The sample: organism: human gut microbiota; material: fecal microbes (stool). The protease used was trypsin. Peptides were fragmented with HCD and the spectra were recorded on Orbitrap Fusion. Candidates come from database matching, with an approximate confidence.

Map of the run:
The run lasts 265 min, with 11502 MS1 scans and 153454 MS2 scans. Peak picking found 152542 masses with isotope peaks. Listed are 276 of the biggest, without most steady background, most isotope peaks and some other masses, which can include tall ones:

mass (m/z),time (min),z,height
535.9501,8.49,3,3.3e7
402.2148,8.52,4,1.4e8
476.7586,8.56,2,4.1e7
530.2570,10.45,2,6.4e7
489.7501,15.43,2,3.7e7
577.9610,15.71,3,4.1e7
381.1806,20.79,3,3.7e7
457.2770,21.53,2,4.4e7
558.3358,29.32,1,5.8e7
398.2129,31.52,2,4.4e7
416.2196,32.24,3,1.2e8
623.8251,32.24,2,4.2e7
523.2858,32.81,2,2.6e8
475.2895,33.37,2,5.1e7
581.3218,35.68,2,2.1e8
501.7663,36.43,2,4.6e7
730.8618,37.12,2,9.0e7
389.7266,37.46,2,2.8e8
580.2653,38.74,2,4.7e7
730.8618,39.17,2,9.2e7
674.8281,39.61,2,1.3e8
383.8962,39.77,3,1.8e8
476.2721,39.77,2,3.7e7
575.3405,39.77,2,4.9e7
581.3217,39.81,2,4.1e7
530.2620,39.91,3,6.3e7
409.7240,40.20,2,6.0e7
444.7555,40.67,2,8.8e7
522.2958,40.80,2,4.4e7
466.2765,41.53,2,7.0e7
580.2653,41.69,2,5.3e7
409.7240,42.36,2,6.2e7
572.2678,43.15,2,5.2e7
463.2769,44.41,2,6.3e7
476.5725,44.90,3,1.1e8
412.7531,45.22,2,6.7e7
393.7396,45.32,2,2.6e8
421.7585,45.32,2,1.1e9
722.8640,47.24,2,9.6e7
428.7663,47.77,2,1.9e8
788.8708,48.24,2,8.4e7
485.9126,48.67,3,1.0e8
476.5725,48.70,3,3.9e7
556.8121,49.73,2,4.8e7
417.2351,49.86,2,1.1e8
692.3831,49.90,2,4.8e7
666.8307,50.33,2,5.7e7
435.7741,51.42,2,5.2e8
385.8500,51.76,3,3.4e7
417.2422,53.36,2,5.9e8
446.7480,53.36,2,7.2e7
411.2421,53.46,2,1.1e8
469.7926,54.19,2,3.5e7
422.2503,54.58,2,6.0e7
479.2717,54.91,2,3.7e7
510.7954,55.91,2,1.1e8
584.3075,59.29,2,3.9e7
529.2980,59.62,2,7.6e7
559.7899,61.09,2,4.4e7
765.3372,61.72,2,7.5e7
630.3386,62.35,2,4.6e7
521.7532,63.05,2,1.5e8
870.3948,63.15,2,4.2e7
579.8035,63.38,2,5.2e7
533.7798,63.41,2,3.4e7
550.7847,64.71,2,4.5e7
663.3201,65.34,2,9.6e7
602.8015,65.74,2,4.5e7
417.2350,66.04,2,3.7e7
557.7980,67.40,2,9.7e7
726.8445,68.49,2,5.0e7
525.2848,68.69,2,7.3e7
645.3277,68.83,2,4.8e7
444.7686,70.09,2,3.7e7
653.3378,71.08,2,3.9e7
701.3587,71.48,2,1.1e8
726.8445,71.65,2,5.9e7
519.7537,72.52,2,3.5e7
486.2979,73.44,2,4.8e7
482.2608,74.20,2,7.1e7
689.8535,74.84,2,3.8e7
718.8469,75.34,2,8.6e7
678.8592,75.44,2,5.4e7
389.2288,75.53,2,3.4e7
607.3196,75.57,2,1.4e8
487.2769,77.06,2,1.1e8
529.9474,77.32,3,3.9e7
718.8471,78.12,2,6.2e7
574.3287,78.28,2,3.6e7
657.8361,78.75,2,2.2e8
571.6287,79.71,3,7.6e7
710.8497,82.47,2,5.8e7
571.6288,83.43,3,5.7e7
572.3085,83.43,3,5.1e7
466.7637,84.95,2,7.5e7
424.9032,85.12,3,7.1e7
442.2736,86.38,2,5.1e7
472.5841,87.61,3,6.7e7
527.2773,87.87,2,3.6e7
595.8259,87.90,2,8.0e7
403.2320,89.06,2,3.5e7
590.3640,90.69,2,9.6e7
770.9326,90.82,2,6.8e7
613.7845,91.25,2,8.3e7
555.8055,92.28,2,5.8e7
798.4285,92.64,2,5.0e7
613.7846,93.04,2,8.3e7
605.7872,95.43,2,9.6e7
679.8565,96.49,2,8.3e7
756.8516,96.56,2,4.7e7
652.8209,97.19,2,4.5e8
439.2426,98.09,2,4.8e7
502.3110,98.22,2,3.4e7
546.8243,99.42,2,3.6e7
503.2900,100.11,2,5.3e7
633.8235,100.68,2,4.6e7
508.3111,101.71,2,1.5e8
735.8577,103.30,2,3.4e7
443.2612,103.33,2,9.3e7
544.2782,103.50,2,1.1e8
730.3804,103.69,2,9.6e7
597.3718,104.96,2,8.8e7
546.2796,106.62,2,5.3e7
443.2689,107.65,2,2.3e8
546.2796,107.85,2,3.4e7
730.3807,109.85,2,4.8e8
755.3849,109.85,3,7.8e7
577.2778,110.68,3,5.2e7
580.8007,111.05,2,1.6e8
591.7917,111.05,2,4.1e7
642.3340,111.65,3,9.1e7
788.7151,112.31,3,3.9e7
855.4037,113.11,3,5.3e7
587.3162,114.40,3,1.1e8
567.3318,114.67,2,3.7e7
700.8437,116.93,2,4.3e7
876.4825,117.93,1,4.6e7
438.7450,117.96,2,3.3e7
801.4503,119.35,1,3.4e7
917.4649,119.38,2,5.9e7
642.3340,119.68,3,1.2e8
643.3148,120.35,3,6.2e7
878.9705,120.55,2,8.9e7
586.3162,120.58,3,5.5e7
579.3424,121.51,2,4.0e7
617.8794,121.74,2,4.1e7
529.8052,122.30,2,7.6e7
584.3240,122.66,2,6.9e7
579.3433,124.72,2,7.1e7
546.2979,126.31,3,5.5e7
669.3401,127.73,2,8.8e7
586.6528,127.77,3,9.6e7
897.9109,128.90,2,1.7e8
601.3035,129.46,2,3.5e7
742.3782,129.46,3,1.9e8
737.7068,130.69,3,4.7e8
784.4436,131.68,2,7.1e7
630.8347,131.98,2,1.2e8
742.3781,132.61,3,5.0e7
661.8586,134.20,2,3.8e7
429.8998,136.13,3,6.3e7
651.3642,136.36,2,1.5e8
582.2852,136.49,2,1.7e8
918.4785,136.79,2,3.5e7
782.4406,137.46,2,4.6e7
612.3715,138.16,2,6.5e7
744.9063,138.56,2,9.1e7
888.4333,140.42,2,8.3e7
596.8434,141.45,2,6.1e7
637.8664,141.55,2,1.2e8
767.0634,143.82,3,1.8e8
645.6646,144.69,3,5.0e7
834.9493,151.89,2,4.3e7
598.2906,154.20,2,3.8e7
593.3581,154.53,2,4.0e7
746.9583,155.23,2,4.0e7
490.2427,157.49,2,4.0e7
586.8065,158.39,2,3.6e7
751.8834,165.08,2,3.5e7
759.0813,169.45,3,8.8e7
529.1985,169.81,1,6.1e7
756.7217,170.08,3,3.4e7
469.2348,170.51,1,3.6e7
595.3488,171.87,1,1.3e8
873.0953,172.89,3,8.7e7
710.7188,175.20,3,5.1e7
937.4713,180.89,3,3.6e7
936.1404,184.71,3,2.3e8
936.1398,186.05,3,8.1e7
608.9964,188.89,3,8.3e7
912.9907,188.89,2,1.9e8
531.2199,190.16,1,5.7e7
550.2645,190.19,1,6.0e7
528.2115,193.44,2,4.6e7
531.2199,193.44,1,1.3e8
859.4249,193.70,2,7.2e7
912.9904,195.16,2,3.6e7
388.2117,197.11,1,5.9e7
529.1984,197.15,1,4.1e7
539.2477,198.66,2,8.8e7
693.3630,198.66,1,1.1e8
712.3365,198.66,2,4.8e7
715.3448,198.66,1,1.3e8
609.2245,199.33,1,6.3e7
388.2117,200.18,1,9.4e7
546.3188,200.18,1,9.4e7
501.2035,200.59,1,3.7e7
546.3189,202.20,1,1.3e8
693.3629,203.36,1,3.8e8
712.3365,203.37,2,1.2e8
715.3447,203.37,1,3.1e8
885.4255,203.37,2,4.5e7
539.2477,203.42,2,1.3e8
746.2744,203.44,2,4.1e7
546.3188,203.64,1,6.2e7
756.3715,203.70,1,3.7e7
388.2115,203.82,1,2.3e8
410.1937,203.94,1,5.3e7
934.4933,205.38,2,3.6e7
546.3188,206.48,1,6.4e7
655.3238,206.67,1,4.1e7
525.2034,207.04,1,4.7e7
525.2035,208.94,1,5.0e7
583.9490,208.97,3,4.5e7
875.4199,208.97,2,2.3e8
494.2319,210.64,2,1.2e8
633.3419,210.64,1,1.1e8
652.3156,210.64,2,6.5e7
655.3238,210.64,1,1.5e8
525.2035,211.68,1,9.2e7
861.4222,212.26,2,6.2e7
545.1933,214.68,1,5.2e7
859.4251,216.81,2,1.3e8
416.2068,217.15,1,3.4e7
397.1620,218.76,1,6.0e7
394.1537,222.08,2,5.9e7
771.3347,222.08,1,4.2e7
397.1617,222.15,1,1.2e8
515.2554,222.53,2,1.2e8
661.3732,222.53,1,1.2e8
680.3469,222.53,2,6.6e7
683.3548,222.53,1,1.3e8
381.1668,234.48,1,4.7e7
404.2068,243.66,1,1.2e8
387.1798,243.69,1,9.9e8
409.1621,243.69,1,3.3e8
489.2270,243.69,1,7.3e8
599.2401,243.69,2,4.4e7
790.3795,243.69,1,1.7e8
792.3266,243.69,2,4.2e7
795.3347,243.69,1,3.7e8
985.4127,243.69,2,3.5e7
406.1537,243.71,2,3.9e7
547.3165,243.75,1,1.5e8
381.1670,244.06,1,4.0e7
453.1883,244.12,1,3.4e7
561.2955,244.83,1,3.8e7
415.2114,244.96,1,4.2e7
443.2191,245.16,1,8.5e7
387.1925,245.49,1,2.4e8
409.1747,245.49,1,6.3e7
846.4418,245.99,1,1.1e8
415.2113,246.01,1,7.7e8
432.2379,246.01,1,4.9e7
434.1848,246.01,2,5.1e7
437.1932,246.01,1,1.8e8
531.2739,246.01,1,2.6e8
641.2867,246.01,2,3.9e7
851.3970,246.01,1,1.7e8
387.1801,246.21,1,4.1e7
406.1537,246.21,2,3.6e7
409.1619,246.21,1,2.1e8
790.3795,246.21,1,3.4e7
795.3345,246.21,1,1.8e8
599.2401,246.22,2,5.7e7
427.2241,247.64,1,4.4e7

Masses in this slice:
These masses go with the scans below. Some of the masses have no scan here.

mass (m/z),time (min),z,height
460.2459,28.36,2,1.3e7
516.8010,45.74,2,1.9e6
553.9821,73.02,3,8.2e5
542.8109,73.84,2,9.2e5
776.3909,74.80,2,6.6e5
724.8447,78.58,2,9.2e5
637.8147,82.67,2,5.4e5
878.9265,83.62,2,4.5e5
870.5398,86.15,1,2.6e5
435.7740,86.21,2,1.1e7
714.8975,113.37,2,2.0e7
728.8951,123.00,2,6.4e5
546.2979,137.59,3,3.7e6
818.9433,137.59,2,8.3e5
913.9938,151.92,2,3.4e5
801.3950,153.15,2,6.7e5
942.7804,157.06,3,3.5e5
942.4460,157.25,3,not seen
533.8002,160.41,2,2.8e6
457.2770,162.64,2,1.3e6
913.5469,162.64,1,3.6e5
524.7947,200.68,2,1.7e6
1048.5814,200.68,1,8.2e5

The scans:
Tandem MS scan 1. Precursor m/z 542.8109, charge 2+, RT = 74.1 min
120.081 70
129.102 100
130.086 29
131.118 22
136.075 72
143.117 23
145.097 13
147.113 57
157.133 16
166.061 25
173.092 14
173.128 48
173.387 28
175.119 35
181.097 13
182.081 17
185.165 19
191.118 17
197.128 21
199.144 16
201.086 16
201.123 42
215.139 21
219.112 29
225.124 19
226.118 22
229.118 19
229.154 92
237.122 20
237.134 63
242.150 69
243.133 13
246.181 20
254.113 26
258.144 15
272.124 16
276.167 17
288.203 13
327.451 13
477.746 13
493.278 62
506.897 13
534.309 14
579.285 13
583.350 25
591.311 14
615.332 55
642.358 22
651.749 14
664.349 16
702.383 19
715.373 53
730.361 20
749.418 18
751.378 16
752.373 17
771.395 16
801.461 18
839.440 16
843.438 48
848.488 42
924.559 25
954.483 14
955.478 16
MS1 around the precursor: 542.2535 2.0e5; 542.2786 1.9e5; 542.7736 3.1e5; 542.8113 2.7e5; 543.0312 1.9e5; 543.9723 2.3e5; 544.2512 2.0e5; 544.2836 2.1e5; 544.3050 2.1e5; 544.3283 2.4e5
Proposed peptides:
  VHVQDLFVK - very high
Peak assignments: 147.113: y1, 246.181: y2, 749.418: y6, 848.488: y7, 493.278: y8++, 237.134: b2, 579.285: b5, 839.440: b7, 129.102: y1-H2O, 130.086: y1-NH3, 229.154: y2-NH3, 120.081: immonium F

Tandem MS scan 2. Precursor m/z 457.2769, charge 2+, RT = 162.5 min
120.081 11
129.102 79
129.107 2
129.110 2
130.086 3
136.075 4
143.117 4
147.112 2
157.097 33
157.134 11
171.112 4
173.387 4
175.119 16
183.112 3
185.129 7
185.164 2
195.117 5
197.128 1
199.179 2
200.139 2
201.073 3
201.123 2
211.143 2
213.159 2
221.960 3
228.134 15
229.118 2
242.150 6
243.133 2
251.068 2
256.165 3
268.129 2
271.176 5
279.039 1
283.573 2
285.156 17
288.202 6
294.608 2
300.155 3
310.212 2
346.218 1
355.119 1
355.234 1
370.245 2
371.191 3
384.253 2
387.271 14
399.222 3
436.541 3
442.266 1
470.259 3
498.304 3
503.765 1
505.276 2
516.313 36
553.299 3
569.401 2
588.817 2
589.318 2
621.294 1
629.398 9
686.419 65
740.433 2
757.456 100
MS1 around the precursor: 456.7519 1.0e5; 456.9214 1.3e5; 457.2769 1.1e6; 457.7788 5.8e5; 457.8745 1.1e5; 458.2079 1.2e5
Proposed peptides:
  [Carbamyl]-IAGLEVLR - high
Peak assignments: 175.119: y1, 288.202: y2, 387.271: y3, 516.313: y4, 629.398: y5, 686.419: y6, 757.456: y7, 157.097: b1, 228.134: b2, 285.156: b3, 271.176: y2-NH3, 370.245: y3-NH3, 498.304: y4-H2O, 740.433: y7-NH3, 129.102: a1, 200.139: a2, 143.117: int(GL-CO), 171.112: int(GL), 185.164: int(VL-CO), 201.123: int(EV-CO), 213.159: int(VL), 229.118: int(EV), 242.150: int(AGL), 243.133: int(LE), 300.155: int(GLE), 371.191: int(AGLE), 399.222: int(GLEV)

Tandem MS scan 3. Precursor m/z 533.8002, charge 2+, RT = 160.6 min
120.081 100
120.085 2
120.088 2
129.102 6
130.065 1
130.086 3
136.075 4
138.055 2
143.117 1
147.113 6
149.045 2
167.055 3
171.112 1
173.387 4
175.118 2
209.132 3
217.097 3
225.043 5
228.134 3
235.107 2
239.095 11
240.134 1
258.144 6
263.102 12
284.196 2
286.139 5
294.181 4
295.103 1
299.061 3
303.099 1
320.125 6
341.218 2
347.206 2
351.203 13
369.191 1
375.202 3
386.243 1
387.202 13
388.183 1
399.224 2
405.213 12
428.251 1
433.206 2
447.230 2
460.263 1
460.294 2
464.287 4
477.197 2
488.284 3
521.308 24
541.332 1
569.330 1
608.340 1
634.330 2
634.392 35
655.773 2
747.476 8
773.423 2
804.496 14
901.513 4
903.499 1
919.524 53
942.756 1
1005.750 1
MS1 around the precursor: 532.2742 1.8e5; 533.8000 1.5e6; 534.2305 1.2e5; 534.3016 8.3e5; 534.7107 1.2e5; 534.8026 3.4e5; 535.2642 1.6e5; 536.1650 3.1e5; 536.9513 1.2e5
Proposed peptides:
  FDGILGLGFK - very high
Peak assignments: 147.113: y1, 294.181: y2, 351.203: y3, 464.287: y4, 521.308: y5, 634.392: y6, 747.476: y7, 804.496: y8, 919.524: y9, 460.263: y9++, 263.102: b2, 320.125: b3, 433.206: b4, 773.423: b8, 129.102: y1-H2O, 130.086: y1-NH3, 901.513: y9-H2O, 235.107: a2, 405.213: a4, 143.117: int(GI-CO), 171.112: int(GI), 228.134: int(GLG), 284.196: int(GIL), 286.139: int(DGI), 341.218: int(GILG), 375.202: int(GLGF), 399.224: int(DGIL), 120.081: immonium F

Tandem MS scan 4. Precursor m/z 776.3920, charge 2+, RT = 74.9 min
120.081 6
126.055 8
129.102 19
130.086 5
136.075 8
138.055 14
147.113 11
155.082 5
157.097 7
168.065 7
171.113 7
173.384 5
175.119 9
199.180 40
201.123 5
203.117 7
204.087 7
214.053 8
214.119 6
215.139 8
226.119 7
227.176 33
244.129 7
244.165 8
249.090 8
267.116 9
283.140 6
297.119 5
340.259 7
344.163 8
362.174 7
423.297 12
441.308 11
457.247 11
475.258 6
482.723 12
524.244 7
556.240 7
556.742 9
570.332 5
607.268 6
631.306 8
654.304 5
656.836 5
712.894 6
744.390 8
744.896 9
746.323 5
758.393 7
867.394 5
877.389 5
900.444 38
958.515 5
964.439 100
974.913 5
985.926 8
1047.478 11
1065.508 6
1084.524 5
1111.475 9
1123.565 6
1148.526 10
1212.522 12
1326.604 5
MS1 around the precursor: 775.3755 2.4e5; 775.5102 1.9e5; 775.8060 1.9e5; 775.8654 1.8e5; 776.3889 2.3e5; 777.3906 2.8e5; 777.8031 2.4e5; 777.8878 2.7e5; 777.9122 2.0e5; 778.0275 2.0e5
Proposed peptides:
  IILTM[Oxidation]PETM[Oxidation]SVER - very high
Peak assignments: 175.119: y1, 867.394: y7, 964.439: y8, 482.723: y8++, 1111.475: y9, 556.240: y9++, 1212.522: y10, 227.176: b2, 340.259: b3, 441.308: b4, 900.444: y8-CH4SO, 1047.478: y9-CH4SO, 524.244: y9-CH4SO++, 1148.526: y10-CH4SO, 654.304: y11-H2O++, 423.297: b4-H2O, 570.332: b5-H2O, 199.180: a2, 744.390: prec-CH4SO++, 215.139: int(LT), 249.090: int(TM[Oxidation]), 344.163: int(LTM[Oxidation]-H2O), 362.174: int(LTM[Oxidation]), 475.258: int(ILTM[Oxidation]), 556.742: y9++ M+1, 744.896: prec-CH4SO++ M+1

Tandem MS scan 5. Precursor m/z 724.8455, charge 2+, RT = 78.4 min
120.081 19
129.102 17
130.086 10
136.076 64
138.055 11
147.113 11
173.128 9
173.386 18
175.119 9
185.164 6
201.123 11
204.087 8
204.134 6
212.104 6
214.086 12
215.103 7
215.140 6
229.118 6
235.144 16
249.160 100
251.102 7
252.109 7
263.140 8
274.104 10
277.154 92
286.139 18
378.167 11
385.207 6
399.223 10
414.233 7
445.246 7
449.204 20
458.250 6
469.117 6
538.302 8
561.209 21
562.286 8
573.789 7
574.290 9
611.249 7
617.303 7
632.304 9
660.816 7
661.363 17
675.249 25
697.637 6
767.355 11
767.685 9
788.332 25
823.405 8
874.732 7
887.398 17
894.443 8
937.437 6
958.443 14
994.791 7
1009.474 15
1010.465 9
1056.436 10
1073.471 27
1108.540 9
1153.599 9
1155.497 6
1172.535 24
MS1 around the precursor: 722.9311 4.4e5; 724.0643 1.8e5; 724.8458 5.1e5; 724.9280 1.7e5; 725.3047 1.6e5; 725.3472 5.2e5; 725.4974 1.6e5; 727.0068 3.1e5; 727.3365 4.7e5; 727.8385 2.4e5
Proposed peptides:
  IYVDAVINHM[Oxidation]SGN - high
Peak assignments: 561.209: y5, 675.249: y6, 788.332: y7, 887.398: y8, 958.443: y9, 1073.471: y10, 1172.535: y11, 277.154: b2, 562.286: b5, 661.363: b6, 611.249: y6-CH4SO, 823.405: y8-CH4SO, 894.443: y9-CH4SO, 1009.474: y10-CH4SO, 1056.436: y10-NH3, 1108.540: y11-CH4SO, 1155.497: y11-NH3, 249.160: a2, 215.103: int(VD), 235.144: int(YV-CO), 252.109: int(NH), 263.140: int(YV), 286.139: int(VDA), 378.167: int(YVD), 385.207: int(VDAV), 399.223: int(DAVI), 449.204: int(YVDA), 136.076: immonium Y

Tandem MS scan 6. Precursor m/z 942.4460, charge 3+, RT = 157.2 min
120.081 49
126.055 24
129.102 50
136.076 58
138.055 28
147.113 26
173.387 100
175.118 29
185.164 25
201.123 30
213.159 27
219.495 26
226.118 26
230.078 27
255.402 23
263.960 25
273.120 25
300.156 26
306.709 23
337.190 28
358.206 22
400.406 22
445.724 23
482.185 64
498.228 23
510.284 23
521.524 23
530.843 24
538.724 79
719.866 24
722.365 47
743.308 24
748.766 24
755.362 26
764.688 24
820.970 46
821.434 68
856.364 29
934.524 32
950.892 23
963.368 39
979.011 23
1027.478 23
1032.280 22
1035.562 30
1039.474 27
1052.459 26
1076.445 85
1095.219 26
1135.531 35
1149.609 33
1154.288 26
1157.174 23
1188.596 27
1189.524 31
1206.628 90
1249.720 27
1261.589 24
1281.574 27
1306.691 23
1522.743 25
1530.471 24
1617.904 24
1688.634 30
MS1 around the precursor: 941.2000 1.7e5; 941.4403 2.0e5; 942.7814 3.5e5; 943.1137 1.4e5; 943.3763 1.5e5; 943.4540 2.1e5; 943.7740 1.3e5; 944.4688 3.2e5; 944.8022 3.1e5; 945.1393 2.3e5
Proposed peptides:
  SNDHM[Oxidation]YAQIIDDTVGNTLVSASTTQK - high
Peak assignments: 147.113: y1, 722.365: y7, 821.434: y8, 934.524: y9, 1035.562: y10, 1149.609: y11, 1206.628: y12, 963.368: b8, 482.185: b8++, 1076.445: b9, 538.724: b9++, 1189.524: b10, 129.102: y1-H2O, 358.206: y3-H2O, 273.120: int(GNT), 136.076: immonium Y

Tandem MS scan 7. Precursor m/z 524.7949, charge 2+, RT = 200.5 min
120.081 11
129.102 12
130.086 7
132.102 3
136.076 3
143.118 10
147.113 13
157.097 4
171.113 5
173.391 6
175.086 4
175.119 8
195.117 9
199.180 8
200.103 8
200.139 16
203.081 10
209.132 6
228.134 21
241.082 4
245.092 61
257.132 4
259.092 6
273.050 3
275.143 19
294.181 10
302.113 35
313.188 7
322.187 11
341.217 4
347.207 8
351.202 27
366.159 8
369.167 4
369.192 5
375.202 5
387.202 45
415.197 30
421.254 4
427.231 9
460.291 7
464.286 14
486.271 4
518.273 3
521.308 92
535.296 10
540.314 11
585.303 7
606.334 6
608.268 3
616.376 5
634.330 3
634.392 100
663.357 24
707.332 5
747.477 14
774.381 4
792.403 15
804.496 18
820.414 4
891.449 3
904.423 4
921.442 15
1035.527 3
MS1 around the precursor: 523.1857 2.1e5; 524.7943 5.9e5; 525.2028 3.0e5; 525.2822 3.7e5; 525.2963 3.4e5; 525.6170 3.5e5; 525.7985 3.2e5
Against scan 3, this peptide measures about 18.01 Da lighter. Shared peaks include that scan's y1, y2, y3, y4, y5, y6, y7 and y8. Shifted by that mass: that scan's b2 to 245.092, b3 to 302.113, b4 to 415.197.
Proposed peptides:
  FD[Dehydrated]GILGLGFK - high
Peak assignments: 147.113: y1, 294.181: y2, 351.202: y3, 464.286: y4, 521.308: y5, 634.392: y6, 747.477: y7, 804.496: y8, 245.092: b2, 302.113: b3, 415.197: b4, 585.303: b6, 129.102: y1-H2O, 130.086: y1-NH3, 387.202: a4, 143.118: int(GI-CO), 171.113: int(GI), 228.134: int(GLG), 341.217: int(GILG), 375.202: int(GLGF), 120.081: immonium F

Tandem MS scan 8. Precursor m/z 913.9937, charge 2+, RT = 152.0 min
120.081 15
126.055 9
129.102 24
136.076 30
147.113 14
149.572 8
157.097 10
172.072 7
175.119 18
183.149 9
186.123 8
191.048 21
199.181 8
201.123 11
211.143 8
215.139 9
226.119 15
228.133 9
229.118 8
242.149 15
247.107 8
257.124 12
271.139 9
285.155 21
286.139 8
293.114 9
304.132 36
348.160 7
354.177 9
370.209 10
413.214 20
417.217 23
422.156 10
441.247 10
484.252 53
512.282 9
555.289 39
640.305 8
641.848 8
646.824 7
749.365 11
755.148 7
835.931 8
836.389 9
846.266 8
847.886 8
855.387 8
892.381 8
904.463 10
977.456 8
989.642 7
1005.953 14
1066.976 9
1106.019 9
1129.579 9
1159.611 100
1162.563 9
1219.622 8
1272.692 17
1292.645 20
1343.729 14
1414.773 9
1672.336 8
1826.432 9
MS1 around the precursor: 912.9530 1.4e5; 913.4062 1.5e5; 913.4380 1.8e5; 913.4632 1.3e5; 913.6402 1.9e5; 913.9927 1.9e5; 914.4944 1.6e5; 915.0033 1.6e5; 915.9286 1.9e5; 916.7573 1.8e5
Proposed peptides:
  [Carbamyl]-LQQAALPLLSNAEC[Carbamidomethyl]KK - high
Peak assignments: 147.113: y1, 749.365: y6, 836.389: y7, 1159.611: y10, 1272.692: y11, 1343.729: y12, 1414.773: y13, 157.097: b1, 285.155: b2, 413.214: b3, 484.252: b4, 555.289: b5, 129.102: a1, 271.139: int(QAA)

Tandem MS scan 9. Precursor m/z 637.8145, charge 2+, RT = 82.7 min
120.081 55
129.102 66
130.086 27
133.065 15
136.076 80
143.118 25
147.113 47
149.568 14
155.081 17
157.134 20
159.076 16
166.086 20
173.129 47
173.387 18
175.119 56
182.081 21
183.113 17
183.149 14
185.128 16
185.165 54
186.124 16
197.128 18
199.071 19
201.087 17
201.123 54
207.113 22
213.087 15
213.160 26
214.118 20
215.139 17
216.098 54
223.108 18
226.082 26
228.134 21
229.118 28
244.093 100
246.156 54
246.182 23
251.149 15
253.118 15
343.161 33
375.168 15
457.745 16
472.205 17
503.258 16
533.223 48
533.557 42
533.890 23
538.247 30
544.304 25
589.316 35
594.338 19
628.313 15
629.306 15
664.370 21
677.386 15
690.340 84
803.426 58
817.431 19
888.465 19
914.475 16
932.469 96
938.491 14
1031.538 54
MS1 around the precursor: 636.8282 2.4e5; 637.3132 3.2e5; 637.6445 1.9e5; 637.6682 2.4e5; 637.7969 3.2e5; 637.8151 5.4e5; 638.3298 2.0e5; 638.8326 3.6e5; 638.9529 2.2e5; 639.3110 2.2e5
Proposed peptides:
  NEVELSLEDAR - very high
Peak assignments: 175.119: y1, 246.156: y2, 690.340: y6, 803.426: y7, 932.469: y8, 1031.538: y9, 244.093: b2, 343.161: b3, 472.205: b4, 226.082: b2-H2O, 216.098: a2, 629.306: prec-NH3++

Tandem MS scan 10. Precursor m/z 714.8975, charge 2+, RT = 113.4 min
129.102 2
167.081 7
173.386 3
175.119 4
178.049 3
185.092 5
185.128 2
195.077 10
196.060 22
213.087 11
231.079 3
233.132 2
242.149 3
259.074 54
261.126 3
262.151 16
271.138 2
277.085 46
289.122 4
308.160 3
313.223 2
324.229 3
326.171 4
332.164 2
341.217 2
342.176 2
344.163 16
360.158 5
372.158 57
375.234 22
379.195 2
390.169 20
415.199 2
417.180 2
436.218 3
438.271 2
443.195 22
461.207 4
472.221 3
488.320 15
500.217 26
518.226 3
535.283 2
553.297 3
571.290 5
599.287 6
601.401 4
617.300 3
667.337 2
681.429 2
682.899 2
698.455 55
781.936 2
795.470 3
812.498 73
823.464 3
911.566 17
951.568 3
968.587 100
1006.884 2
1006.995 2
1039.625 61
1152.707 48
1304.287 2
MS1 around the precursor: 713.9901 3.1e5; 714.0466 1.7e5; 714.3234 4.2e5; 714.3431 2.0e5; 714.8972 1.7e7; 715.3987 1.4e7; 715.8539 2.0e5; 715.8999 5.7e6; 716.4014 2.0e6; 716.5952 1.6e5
Proposed peptides:
  EM[Oxidation]LAGVNPIIISR - very high
Peak assignments: 175.119: y1, 262.151: y2, 375.234: y3, 488.320: y4, 601.401: y5, 698.455: y6, 812.498: y7, 911.566: y8, 968.587: y9, 1039.625: y10, 1152.707: y11, 277.085: b2, 390.169: b3, 461.207: b4, 518.226: b5, 617.300: b6, 681.429: y6-NH3, 341.217: y6-NH3++, 795.470: y7-NH3, 951.568: y9-NH3, 213.087: b2-CH4SO, 259.074: b2-H2O, 326.171: b3-CH4SO, 372.158: b3-H2O, 443.195: b4-H2O, 500.217: b5-H2O, 553.297: b6-CH4SO, 599.287: b6-H2O, 667.337: b7-CH4SO, 682.899: prec-CH4SO++, 185.128: int(LA), 233.132: int(M[Oxidation]L-CO), 242.149: int(LAG), 261.126: int(M[Oxidation]L), 271.138: int(GVN), 324.229: int(PII), 332.164: int(M[Oxidation]LA), 342.176: int(AGVN), 438.271: int(NPII)

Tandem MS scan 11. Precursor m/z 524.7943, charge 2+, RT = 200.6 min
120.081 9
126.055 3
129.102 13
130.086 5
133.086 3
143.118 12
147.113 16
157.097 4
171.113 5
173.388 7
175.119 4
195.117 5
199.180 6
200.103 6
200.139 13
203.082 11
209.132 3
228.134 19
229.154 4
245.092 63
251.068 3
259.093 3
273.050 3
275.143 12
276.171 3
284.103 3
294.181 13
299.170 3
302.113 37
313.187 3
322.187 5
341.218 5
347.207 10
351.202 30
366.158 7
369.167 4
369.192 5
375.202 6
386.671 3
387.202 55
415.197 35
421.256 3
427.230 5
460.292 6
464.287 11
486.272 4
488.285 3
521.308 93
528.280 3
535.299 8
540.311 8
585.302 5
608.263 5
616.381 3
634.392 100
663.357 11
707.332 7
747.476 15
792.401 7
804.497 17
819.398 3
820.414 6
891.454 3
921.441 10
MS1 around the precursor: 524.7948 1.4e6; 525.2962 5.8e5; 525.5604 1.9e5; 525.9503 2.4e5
Same precursor as scan 7 and at about the same time. Recurring here: that scan's y1, y2, y3, y4, y5, y6, y7 and y8.
Proposed peptides:
  FD[Dehydrated]GILGLGFK - high
Peak assignments: 147.113: y1, 294.181: y2, 351.202: y3, 464.287: y4, 521.308: y5, 634.392: y6, 747.476: y7, 804.497: y8, 245.092: b2, 302.113: b3, 415.197: b4, 528.280: b5, 585.302: b6, 129.102: y1-H2O, 130.086: y1-NH3, 276.171: y2-H2O, 284.103: b3-H2O, 387.202: a4, 143.118: int(GI-CO), 171.113: int(GI), 228.134: int(GLG), 341.218: int(GILG), 375.202: int(GLGF), 120.081: immonium F

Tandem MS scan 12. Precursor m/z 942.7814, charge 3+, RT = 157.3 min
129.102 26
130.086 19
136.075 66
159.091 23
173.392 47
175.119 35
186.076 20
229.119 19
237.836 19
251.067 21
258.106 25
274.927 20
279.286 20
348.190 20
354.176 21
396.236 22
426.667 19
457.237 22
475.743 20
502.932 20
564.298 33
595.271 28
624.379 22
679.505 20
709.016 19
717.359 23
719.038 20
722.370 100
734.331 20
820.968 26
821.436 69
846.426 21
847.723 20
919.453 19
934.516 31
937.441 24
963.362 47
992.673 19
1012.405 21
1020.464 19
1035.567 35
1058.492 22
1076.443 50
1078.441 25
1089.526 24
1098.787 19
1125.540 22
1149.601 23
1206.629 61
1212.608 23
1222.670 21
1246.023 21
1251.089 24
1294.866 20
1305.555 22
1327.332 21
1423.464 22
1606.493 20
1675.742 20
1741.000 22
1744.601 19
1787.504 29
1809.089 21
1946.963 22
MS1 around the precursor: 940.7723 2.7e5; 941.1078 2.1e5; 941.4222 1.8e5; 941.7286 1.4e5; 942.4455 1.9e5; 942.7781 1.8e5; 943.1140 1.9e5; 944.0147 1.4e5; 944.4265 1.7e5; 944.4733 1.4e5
Proposed peptides:
  SNDHM[Oxidation]YAQIIDDTVGNTLVSASTTQK isolated at M+1 - high
Peak assignments: 564.298: y5, 722.370: y7, 821.436: y8, 934.516: y9, 1035.567: y10, 1149.601: y11, 1206.629: y12, 963.362: b8, 1076.443: b9, 595.271: b10++, 129.102: y1-H2O, 130.086: y1-NH3, 136.075: immonium Y

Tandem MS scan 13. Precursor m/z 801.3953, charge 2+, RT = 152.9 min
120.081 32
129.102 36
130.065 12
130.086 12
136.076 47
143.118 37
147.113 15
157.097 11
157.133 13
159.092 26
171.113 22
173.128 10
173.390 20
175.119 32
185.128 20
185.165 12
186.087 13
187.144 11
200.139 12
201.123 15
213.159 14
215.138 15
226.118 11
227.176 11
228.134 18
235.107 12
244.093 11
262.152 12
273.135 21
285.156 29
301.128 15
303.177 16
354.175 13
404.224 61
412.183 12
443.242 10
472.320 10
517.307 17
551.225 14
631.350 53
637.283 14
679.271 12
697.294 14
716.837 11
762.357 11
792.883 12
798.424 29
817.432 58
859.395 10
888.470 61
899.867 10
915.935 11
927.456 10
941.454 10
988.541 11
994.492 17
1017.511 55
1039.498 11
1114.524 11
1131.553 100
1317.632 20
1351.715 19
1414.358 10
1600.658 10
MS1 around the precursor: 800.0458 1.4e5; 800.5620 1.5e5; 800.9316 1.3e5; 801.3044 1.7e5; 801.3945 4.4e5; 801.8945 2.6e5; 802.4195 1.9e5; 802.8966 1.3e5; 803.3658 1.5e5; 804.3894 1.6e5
Proposed peptides:
  GLNWNEAWNITQR - very high
Peak assignments: 175.119: y1, 303.177: y2, 404.224: y3, 517.307: y4, 631.350: y5, 817.432: y6, 888.470: y7, 1017.511: y8, 1131.553: y9, 1317.632: y10, 171.113: b2, 285.156: b3, 1114.524: y9-NH3, 697.294: b6-NH3, 143.118: a2, 792.883: prec-NH3++, 187.144: int(IT-CO), 200.139: int(LN-CO), 215.138: int(IT), 228.134: int(LN), 244.093: int(NE), 273.135: int(NW-CO), 301.128: int(NW), 159.092: immonium W

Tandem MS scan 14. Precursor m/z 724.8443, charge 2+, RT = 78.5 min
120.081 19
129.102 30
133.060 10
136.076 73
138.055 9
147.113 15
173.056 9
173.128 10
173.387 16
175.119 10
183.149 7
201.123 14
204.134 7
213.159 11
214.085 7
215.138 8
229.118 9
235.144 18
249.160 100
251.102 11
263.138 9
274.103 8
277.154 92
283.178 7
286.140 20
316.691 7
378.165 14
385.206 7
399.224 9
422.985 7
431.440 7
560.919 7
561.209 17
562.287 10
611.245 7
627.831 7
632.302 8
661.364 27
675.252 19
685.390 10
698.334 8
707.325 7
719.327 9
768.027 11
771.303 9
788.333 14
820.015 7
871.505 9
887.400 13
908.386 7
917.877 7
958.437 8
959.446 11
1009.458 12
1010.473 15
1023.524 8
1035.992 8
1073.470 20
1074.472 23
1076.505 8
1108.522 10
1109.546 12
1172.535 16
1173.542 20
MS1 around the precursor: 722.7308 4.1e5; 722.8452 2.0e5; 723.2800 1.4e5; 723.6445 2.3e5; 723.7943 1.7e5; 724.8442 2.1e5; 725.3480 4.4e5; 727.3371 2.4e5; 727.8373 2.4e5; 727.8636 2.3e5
Same precursor as scan 5 and at about the same time. The peaks in common include that scan's b6, y5, y6, y7, y8, y9, y10 and y11.
Proposed peptides:
  IYVDAVINHM[Oxidation]SGN - high
  IYVDAVINH[Oxidation]MSGN - very low
Peak assignments (best match): 133.060: y1, 561.209: y5, 675.252: y6, 788.333: y7, 887.400: y8, 958.437: y9, 1073.470: y10, 1172.535: y11, 277.154: b2, 562.287: b5, 661.364: b6, 173.056: y2-NH3, 771.303: y7-NH3, 249.160: a2, 213.159: int(VI), 235.144: int(YV-CO), 263.138: int(YV), 286.140: int(VDA), 378.165: int(YVD), 385.206: int(VDAV), 399.224: int(DAVI), 136.076: immonium Y, 1074.472: y10 M+1, 1173.542: y11 M+1

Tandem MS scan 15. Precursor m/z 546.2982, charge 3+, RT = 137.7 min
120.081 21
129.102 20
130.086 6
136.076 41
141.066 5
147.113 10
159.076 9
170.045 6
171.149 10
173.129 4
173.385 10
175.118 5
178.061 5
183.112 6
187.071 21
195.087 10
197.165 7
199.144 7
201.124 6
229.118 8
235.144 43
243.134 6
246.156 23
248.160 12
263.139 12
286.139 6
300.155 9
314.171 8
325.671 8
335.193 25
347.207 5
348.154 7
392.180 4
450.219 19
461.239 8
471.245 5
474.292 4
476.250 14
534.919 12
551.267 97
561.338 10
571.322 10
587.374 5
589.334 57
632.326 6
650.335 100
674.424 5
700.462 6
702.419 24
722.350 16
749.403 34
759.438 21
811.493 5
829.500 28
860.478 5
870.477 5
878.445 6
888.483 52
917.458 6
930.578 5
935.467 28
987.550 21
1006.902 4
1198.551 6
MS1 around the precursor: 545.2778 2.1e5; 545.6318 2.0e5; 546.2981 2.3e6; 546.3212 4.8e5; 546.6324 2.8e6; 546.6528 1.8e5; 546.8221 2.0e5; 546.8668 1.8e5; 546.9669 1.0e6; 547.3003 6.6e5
Proposed peptides:
  KFAELLGEVVTDSTK - very high
Peak assignments: 147.113: y1, 248.160: y2, 335.193: y3, 450.219: y4, 551.267: y5, 650.335: y6, 325.671: y6++, 749.403: y7, 878.445: y8, 935.467: y9, 347.207: b3, 476.250: b4, 589.334: b5, 702.419: b6, 759.438: b7, 888.483: b8, 987.550: b9, 129.102: y1-H2O, 130.086: y1-NH3, 632.326: y6-H2O, 917.458: y9-H2O, 571.322: b5-H2O, 870.477: b8-H2O, 561.338: a5, 674.424: a6, 159.076: int(GE-CO), 171.149: int(VV-CO), 173.129: int(VT-CO), 183.112: int(VT-H2O), 187.071: int(GE), 199.144: int(VV), 201.124: int(VT), 229.118: int(EV), 243.134: int(EL), 286.139: int(GEV), 300.155: int(LGE), 314.171: int(AEL), 348.154: int(FAE), 461.239: int(FAEL), 120.081: immonium F

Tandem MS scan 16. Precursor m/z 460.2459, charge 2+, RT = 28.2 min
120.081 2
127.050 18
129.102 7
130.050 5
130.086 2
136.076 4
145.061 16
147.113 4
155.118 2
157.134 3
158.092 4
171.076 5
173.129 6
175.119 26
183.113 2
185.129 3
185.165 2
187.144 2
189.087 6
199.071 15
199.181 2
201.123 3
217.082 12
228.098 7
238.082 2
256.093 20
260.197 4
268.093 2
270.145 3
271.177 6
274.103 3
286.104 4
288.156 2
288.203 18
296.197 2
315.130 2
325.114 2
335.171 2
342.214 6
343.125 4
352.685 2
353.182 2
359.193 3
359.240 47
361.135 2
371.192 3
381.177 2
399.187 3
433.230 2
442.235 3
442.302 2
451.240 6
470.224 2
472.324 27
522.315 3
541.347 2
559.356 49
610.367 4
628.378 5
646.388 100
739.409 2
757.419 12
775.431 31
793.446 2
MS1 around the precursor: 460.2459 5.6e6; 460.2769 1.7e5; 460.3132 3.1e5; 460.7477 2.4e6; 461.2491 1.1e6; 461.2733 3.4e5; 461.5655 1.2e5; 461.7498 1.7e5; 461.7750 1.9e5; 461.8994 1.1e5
Proposed peptides:
  GSESSLALR - very high
Peak assignments: 175.119: y1, 288.203: y2, 359.240: y3, 472.324: y4, 559.356: y5, 646.388: y6, 775.431: y7, 145.061: b2, 274.103: b3, 361.135: b4, 158.092: y1-NH3, 271.177: y2-NH3, 342.214: y3-NH3, 541.347: y5-H2O, 628.378: y6-H2O, 757.419: y7-H2O, 127.050: b2-H2O, 256.093: b3-H2O, 343.125: b4-H2O, 451.240: prec-H2O++, 157.134: int(LA-CO), 173.129: int(SL-CO), 183.113: int(SL-H2O), 185.129: int(LA), 189.087: int(SE-CO), 199.071: int(SE-H2O), 201.123: int(SL), 217.082: int(SE), 270.145: int(SSL-H2O), 288.156: int(SSL), 359.193: int(SSLA)

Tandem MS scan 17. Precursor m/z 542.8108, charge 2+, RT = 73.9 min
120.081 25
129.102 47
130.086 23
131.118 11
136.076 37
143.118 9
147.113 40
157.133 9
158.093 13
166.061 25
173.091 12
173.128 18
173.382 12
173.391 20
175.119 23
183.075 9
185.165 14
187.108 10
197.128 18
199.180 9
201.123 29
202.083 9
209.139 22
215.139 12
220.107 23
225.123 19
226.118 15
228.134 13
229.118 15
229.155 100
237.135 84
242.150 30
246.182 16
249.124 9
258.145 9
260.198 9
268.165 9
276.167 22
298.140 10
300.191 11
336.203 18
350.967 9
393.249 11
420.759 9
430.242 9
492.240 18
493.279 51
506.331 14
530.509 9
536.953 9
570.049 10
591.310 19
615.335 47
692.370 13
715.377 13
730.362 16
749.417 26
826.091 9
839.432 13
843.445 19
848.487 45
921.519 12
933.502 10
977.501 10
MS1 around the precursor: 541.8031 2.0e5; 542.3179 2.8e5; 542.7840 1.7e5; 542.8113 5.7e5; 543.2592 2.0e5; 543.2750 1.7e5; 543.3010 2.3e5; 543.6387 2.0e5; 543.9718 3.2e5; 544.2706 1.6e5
Same precursor as scan 1 and at about the same time. Recurring here: scan 1's b2, b7, y1, y2, y6, y7 and y8++.
Proposed peptides:
  VHVQDLFVK - very high
Peak assignments: 147.113: y1, 246.182: y2, 393.249: y3, 506.331: y4, 749.417: y6, 848.487: y7, 493.279: y8++, 237.135: b2, 336.203: b3, 692.370: b6, 839.432: b7, 129.102: y1-H2O, 130.086: y1-NH3, 229.155: y2-NH3, 209.139: a2, 120.081: immonium F

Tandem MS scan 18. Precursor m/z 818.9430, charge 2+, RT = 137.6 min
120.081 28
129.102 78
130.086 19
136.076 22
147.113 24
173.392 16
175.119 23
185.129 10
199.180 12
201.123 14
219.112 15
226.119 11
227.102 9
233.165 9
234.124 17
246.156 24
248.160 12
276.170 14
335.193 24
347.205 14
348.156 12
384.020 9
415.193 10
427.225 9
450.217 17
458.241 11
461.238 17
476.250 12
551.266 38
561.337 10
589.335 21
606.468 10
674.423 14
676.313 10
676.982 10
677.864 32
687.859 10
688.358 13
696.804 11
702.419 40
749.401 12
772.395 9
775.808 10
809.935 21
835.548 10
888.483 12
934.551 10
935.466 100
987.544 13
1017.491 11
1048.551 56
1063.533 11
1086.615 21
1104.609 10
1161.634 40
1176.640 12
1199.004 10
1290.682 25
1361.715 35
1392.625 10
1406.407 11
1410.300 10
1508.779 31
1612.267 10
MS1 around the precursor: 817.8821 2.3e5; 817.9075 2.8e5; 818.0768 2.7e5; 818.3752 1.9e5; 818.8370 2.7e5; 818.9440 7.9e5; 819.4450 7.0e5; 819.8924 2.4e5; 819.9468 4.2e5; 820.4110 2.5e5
The same neutral mass as scan 15, in a different charge state and at about the same time. The peaks in common include scan 15's b9, y1, y2, y3, y4, y5, y7 and y9.
Proposed peptides:
  KFAELLGEVVTDSTK - very high
Peak assignments: 147.113: y1, 248.160: y2, 335.193: y3, 450.217: y4, 551.266: y5, 749.401: y7, 935.466: y9, 1048.551: y10, 1161.634: y11, 1290.682: y12, 1361.715: y13, 1508.779: y14, 276.170: b2, 347.205: b3, 476.250: b4, 589.335: b5, 702.419: b6, 888.483: b8, 987.544: b9, 1086.615: b10, 129.102: y1-H2O, 130.086: y1-NH3, 458.241: b4-H2O, 561.337: a5, 674.423: a6, 809.935: prec-H2O++, 201.123: int(VT), 219.112: int(FA), 348.156: int(FAE), 461.238: int(FAEL), 120.081: immonium F

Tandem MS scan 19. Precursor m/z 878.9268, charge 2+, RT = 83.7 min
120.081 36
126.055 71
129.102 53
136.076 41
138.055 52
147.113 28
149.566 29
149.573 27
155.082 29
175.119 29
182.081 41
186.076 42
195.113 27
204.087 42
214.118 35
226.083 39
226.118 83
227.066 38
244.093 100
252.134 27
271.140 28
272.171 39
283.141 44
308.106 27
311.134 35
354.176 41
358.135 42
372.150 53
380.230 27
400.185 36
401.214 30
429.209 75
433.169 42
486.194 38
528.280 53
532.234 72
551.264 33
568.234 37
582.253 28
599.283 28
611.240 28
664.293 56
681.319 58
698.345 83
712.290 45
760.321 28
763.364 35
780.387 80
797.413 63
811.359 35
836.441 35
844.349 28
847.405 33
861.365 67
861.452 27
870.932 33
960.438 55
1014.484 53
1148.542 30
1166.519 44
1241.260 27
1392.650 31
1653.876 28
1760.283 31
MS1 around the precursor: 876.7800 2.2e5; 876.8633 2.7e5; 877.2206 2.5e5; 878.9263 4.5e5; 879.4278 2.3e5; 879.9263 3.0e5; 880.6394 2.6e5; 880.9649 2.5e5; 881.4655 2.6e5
Proposed peptides:
  VNNEQLVVTGGNVGNEN - high
Peak assignments: 433.169: y4, 532.234: y5, 760.321: y8, 861.365: y9, 960.438: y10, 214.118: b2, 698.345: b6, 797.413: b7, 244.093: y2-H2O, 358.135: y3-H2O, 311.134: b3-NH3, 568.234: b5-NH3, 681.319: b6-NH3, 780.387: b7-NH3, 271.140: int(GNV), 372.150: int(NEQ), 486.194: int(NNEQ)

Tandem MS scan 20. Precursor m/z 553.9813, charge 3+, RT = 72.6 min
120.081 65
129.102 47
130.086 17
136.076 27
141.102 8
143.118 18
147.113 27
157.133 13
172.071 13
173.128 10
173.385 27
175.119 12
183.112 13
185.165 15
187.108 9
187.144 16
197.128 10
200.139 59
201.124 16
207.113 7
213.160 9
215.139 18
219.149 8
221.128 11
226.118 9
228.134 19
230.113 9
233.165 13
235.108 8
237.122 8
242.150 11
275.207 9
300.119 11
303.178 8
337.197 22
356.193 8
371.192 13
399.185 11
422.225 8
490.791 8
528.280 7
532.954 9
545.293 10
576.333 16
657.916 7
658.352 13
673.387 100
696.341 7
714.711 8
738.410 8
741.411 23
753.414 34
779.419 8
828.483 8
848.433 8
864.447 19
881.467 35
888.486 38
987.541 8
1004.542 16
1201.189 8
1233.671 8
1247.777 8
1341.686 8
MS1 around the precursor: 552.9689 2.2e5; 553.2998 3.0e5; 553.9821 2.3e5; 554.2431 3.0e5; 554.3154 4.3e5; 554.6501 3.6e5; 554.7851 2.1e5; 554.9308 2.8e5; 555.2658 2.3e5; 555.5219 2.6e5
Proposed peptides:
  KILVDDGFVPSDVKK - high
Peak assignments: 147.113: y1, 275.207: y2, 576.333: y5, 673.387: y6, 337.197: y6++, 741.411: b7, 888.486: b8, 987.541: b9, 129.102: y1-H2O, 130.086: y1-NH3, 300.119: int(PSD), 399.185: int(VPSD), 120.081: immonium F

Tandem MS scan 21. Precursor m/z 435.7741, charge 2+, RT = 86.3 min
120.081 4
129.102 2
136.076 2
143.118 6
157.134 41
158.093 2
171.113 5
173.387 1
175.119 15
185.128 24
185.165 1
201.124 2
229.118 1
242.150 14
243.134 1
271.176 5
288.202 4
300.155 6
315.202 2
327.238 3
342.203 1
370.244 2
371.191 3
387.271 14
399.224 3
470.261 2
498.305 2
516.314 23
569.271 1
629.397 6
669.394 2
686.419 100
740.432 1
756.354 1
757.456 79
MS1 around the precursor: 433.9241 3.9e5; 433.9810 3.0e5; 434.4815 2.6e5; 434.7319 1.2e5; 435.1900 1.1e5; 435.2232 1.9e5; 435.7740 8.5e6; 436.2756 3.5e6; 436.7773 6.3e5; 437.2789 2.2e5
Against scan 2, the neutral mass is about 43.01 Da lighter. Shared peaks include that scan's y1, y2, y3, y4, y5, y6 and y7. Shifted by that mass: scan 2's b2 to 185.128, b3 to 242.150.
Proposed peptides:
  IAGLEVLR - very high
Peak assignments: 175.119: y1, 288.202: y2, 387.271: y3, 516.314: y4, 629.397: y5, 315.202: y5++, 686.419: y6, 757.456: y7, 185.128: b2, 242.150: b3, 158.093: y1-NH3, 271.176: y2-NH3, 370.244: y3-NH3, 498.305: y4-H2O, 669.394: y6-NH3, 740.432: y7-NH3, 157.134: a2, 143.118: int(GL-CO), 171.113: int(GL), 201.124: int(EV-CO), 229.118: int(EV), 243.134: int(LE), 300.155: int(GLE), 342.203: int(LEV), 371.191: int(AGLE), 399.224: int(GLEV)

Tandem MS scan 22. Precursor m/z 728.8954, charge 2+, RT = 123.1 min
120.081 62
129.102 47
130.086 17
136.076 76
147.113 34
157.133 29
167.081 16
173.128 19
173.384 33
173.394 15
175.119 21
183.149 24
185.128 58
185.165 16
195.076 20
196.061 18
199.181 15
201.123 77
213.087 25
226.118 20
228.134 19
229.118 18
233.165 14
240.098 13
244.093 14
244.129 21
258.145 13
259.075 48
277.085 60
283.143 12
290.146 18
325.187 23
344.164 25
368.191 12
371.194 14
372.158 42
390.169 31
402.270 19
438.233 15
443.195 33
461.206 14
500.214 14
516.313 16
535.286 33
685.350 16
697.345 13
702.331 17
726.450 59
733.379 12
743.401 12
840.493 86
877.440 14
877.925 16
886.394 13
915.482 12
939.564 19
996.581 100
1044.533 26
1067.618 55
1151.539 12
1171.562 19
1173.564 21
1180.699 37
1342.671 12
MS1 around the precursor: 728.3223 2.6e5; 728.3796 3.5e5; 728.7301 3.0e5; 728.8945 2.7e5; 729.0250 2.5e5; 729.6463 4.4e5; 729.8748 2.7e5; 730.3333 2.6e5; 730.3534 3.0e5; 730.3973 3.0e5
Against scan 10, this peptide measures about 28.00 Da heavier. Recurring here: that scan's b2, b3, b4 and y1. Shifted by that mass: scan 10's y2 to 290.146, y4 to 516.313, y6 to 726.450, y7 to 840.493, y8 to 939.564.
Proposed peptides:
  EM[Oxidation]LAGVNPIIIS[Formyl]R - high
Peak assignments: 175.119: y1, 290.146: y2, 516.313: y4, 726.450: y6, 840.493: y7, 939.564: y8, 996.581: y9, 1067.618: y10, 1180.699: y11, 277.085: b2, 390.169: b3, 461.206: b4, 213.087: b2-CH4SO, 259.075: b2-H2O, 372.158: b3-H2O, 443.195: b4-H2O, 500.214: b5-H2O, 228.134: int(AGV), 325.187: int(NPI), 368.191: int(GVNP)

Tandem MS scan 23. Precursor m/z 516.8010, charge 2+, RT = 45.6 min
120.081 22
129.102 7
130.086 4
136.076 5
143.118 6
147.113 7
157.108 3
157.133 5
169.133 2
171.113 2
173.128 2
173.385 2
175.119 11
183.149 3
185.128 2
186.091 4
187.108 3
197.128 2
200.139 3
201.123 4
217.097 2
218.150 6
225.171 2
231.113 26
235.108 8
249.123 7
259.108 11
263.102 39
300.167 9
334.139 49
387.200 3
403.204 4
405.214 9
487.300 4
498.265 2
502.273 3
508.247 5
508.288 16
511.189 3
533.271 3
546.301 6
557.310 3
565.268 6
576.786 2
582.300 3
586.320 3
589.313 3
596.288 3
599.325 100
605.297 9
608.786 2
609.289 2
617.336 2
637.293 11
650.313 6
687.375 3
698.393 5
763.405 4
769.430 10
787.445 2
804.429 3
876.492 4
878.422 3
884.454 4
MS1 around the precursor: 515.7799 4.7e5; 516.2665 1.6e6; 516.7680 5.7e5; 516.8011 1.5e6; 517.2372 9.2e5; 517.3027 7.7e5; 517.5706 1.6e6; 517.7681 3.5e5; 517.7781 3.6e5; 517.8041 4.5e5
Proposed peptides:
  RIFELQAR - very high
Peak assignments: 175.119: y1, 487.300: y4, 763.405: y6, 876.492: y7, 546.301: b4, 787.445: b6, 157.108: y1-H2O, 769.430: b6-H2O, 508.288: prec-NH3++, 120.081: immonium F

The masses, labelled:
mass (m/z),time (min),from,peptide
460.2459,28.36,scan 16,GSESSLALR
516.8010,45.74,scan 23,RIFELQAR
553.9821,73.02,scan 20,KILVDDGFVPSDVKK
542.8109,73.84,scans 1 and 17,VHVQDLFVK
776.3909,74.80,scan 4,IILTM[Oxidation]PETM[Oxidation]SVER
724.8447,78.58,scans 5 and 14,IYVDAVINHM[Oxidation]SGN
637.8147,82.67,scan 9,NEVELSLEDAR
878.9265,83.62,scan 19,VNNEQLVVTGGNVGNEN
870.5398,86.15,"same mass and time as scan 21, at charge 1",IAGLEVLR
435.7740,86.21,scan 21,IAGLEVLR
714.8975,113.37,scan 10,EM[Oxidation]LAGVNPIIISR
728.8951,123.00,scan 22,EM[Oxidation]LAGVNPIIIS[Formyl]R
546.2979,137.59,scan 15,KFAELLGEVVTDSTK
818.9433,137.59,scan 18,KFAELLGEVVTDSTK
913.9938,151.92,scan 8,[Carbamyl]-LQQAALPLLSNAEC[Carbamidomethyl]KK
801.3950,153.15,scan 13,GLNWNEAWNITQR
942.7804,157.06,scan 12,SNDHM[Oxidation]YAQIIDDTVGNTLVSASTTQK isolated at M+1
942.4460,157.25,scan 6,SNDHM[Oxidation]YAQIIDDTVGNTLVSASTTQK
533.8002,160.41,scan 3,FDGILGLGFK
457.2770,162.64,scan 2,[Carbamyl]-IAGLEVLR
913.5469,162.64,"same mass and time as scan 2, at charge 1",[Carbamyl]-IAGLEVLR
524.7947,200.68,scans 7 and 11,FD[Dehydrated]GILGLGFK
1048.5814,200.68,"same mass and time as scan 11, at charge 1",FD[Dehydrated]GILGLGFK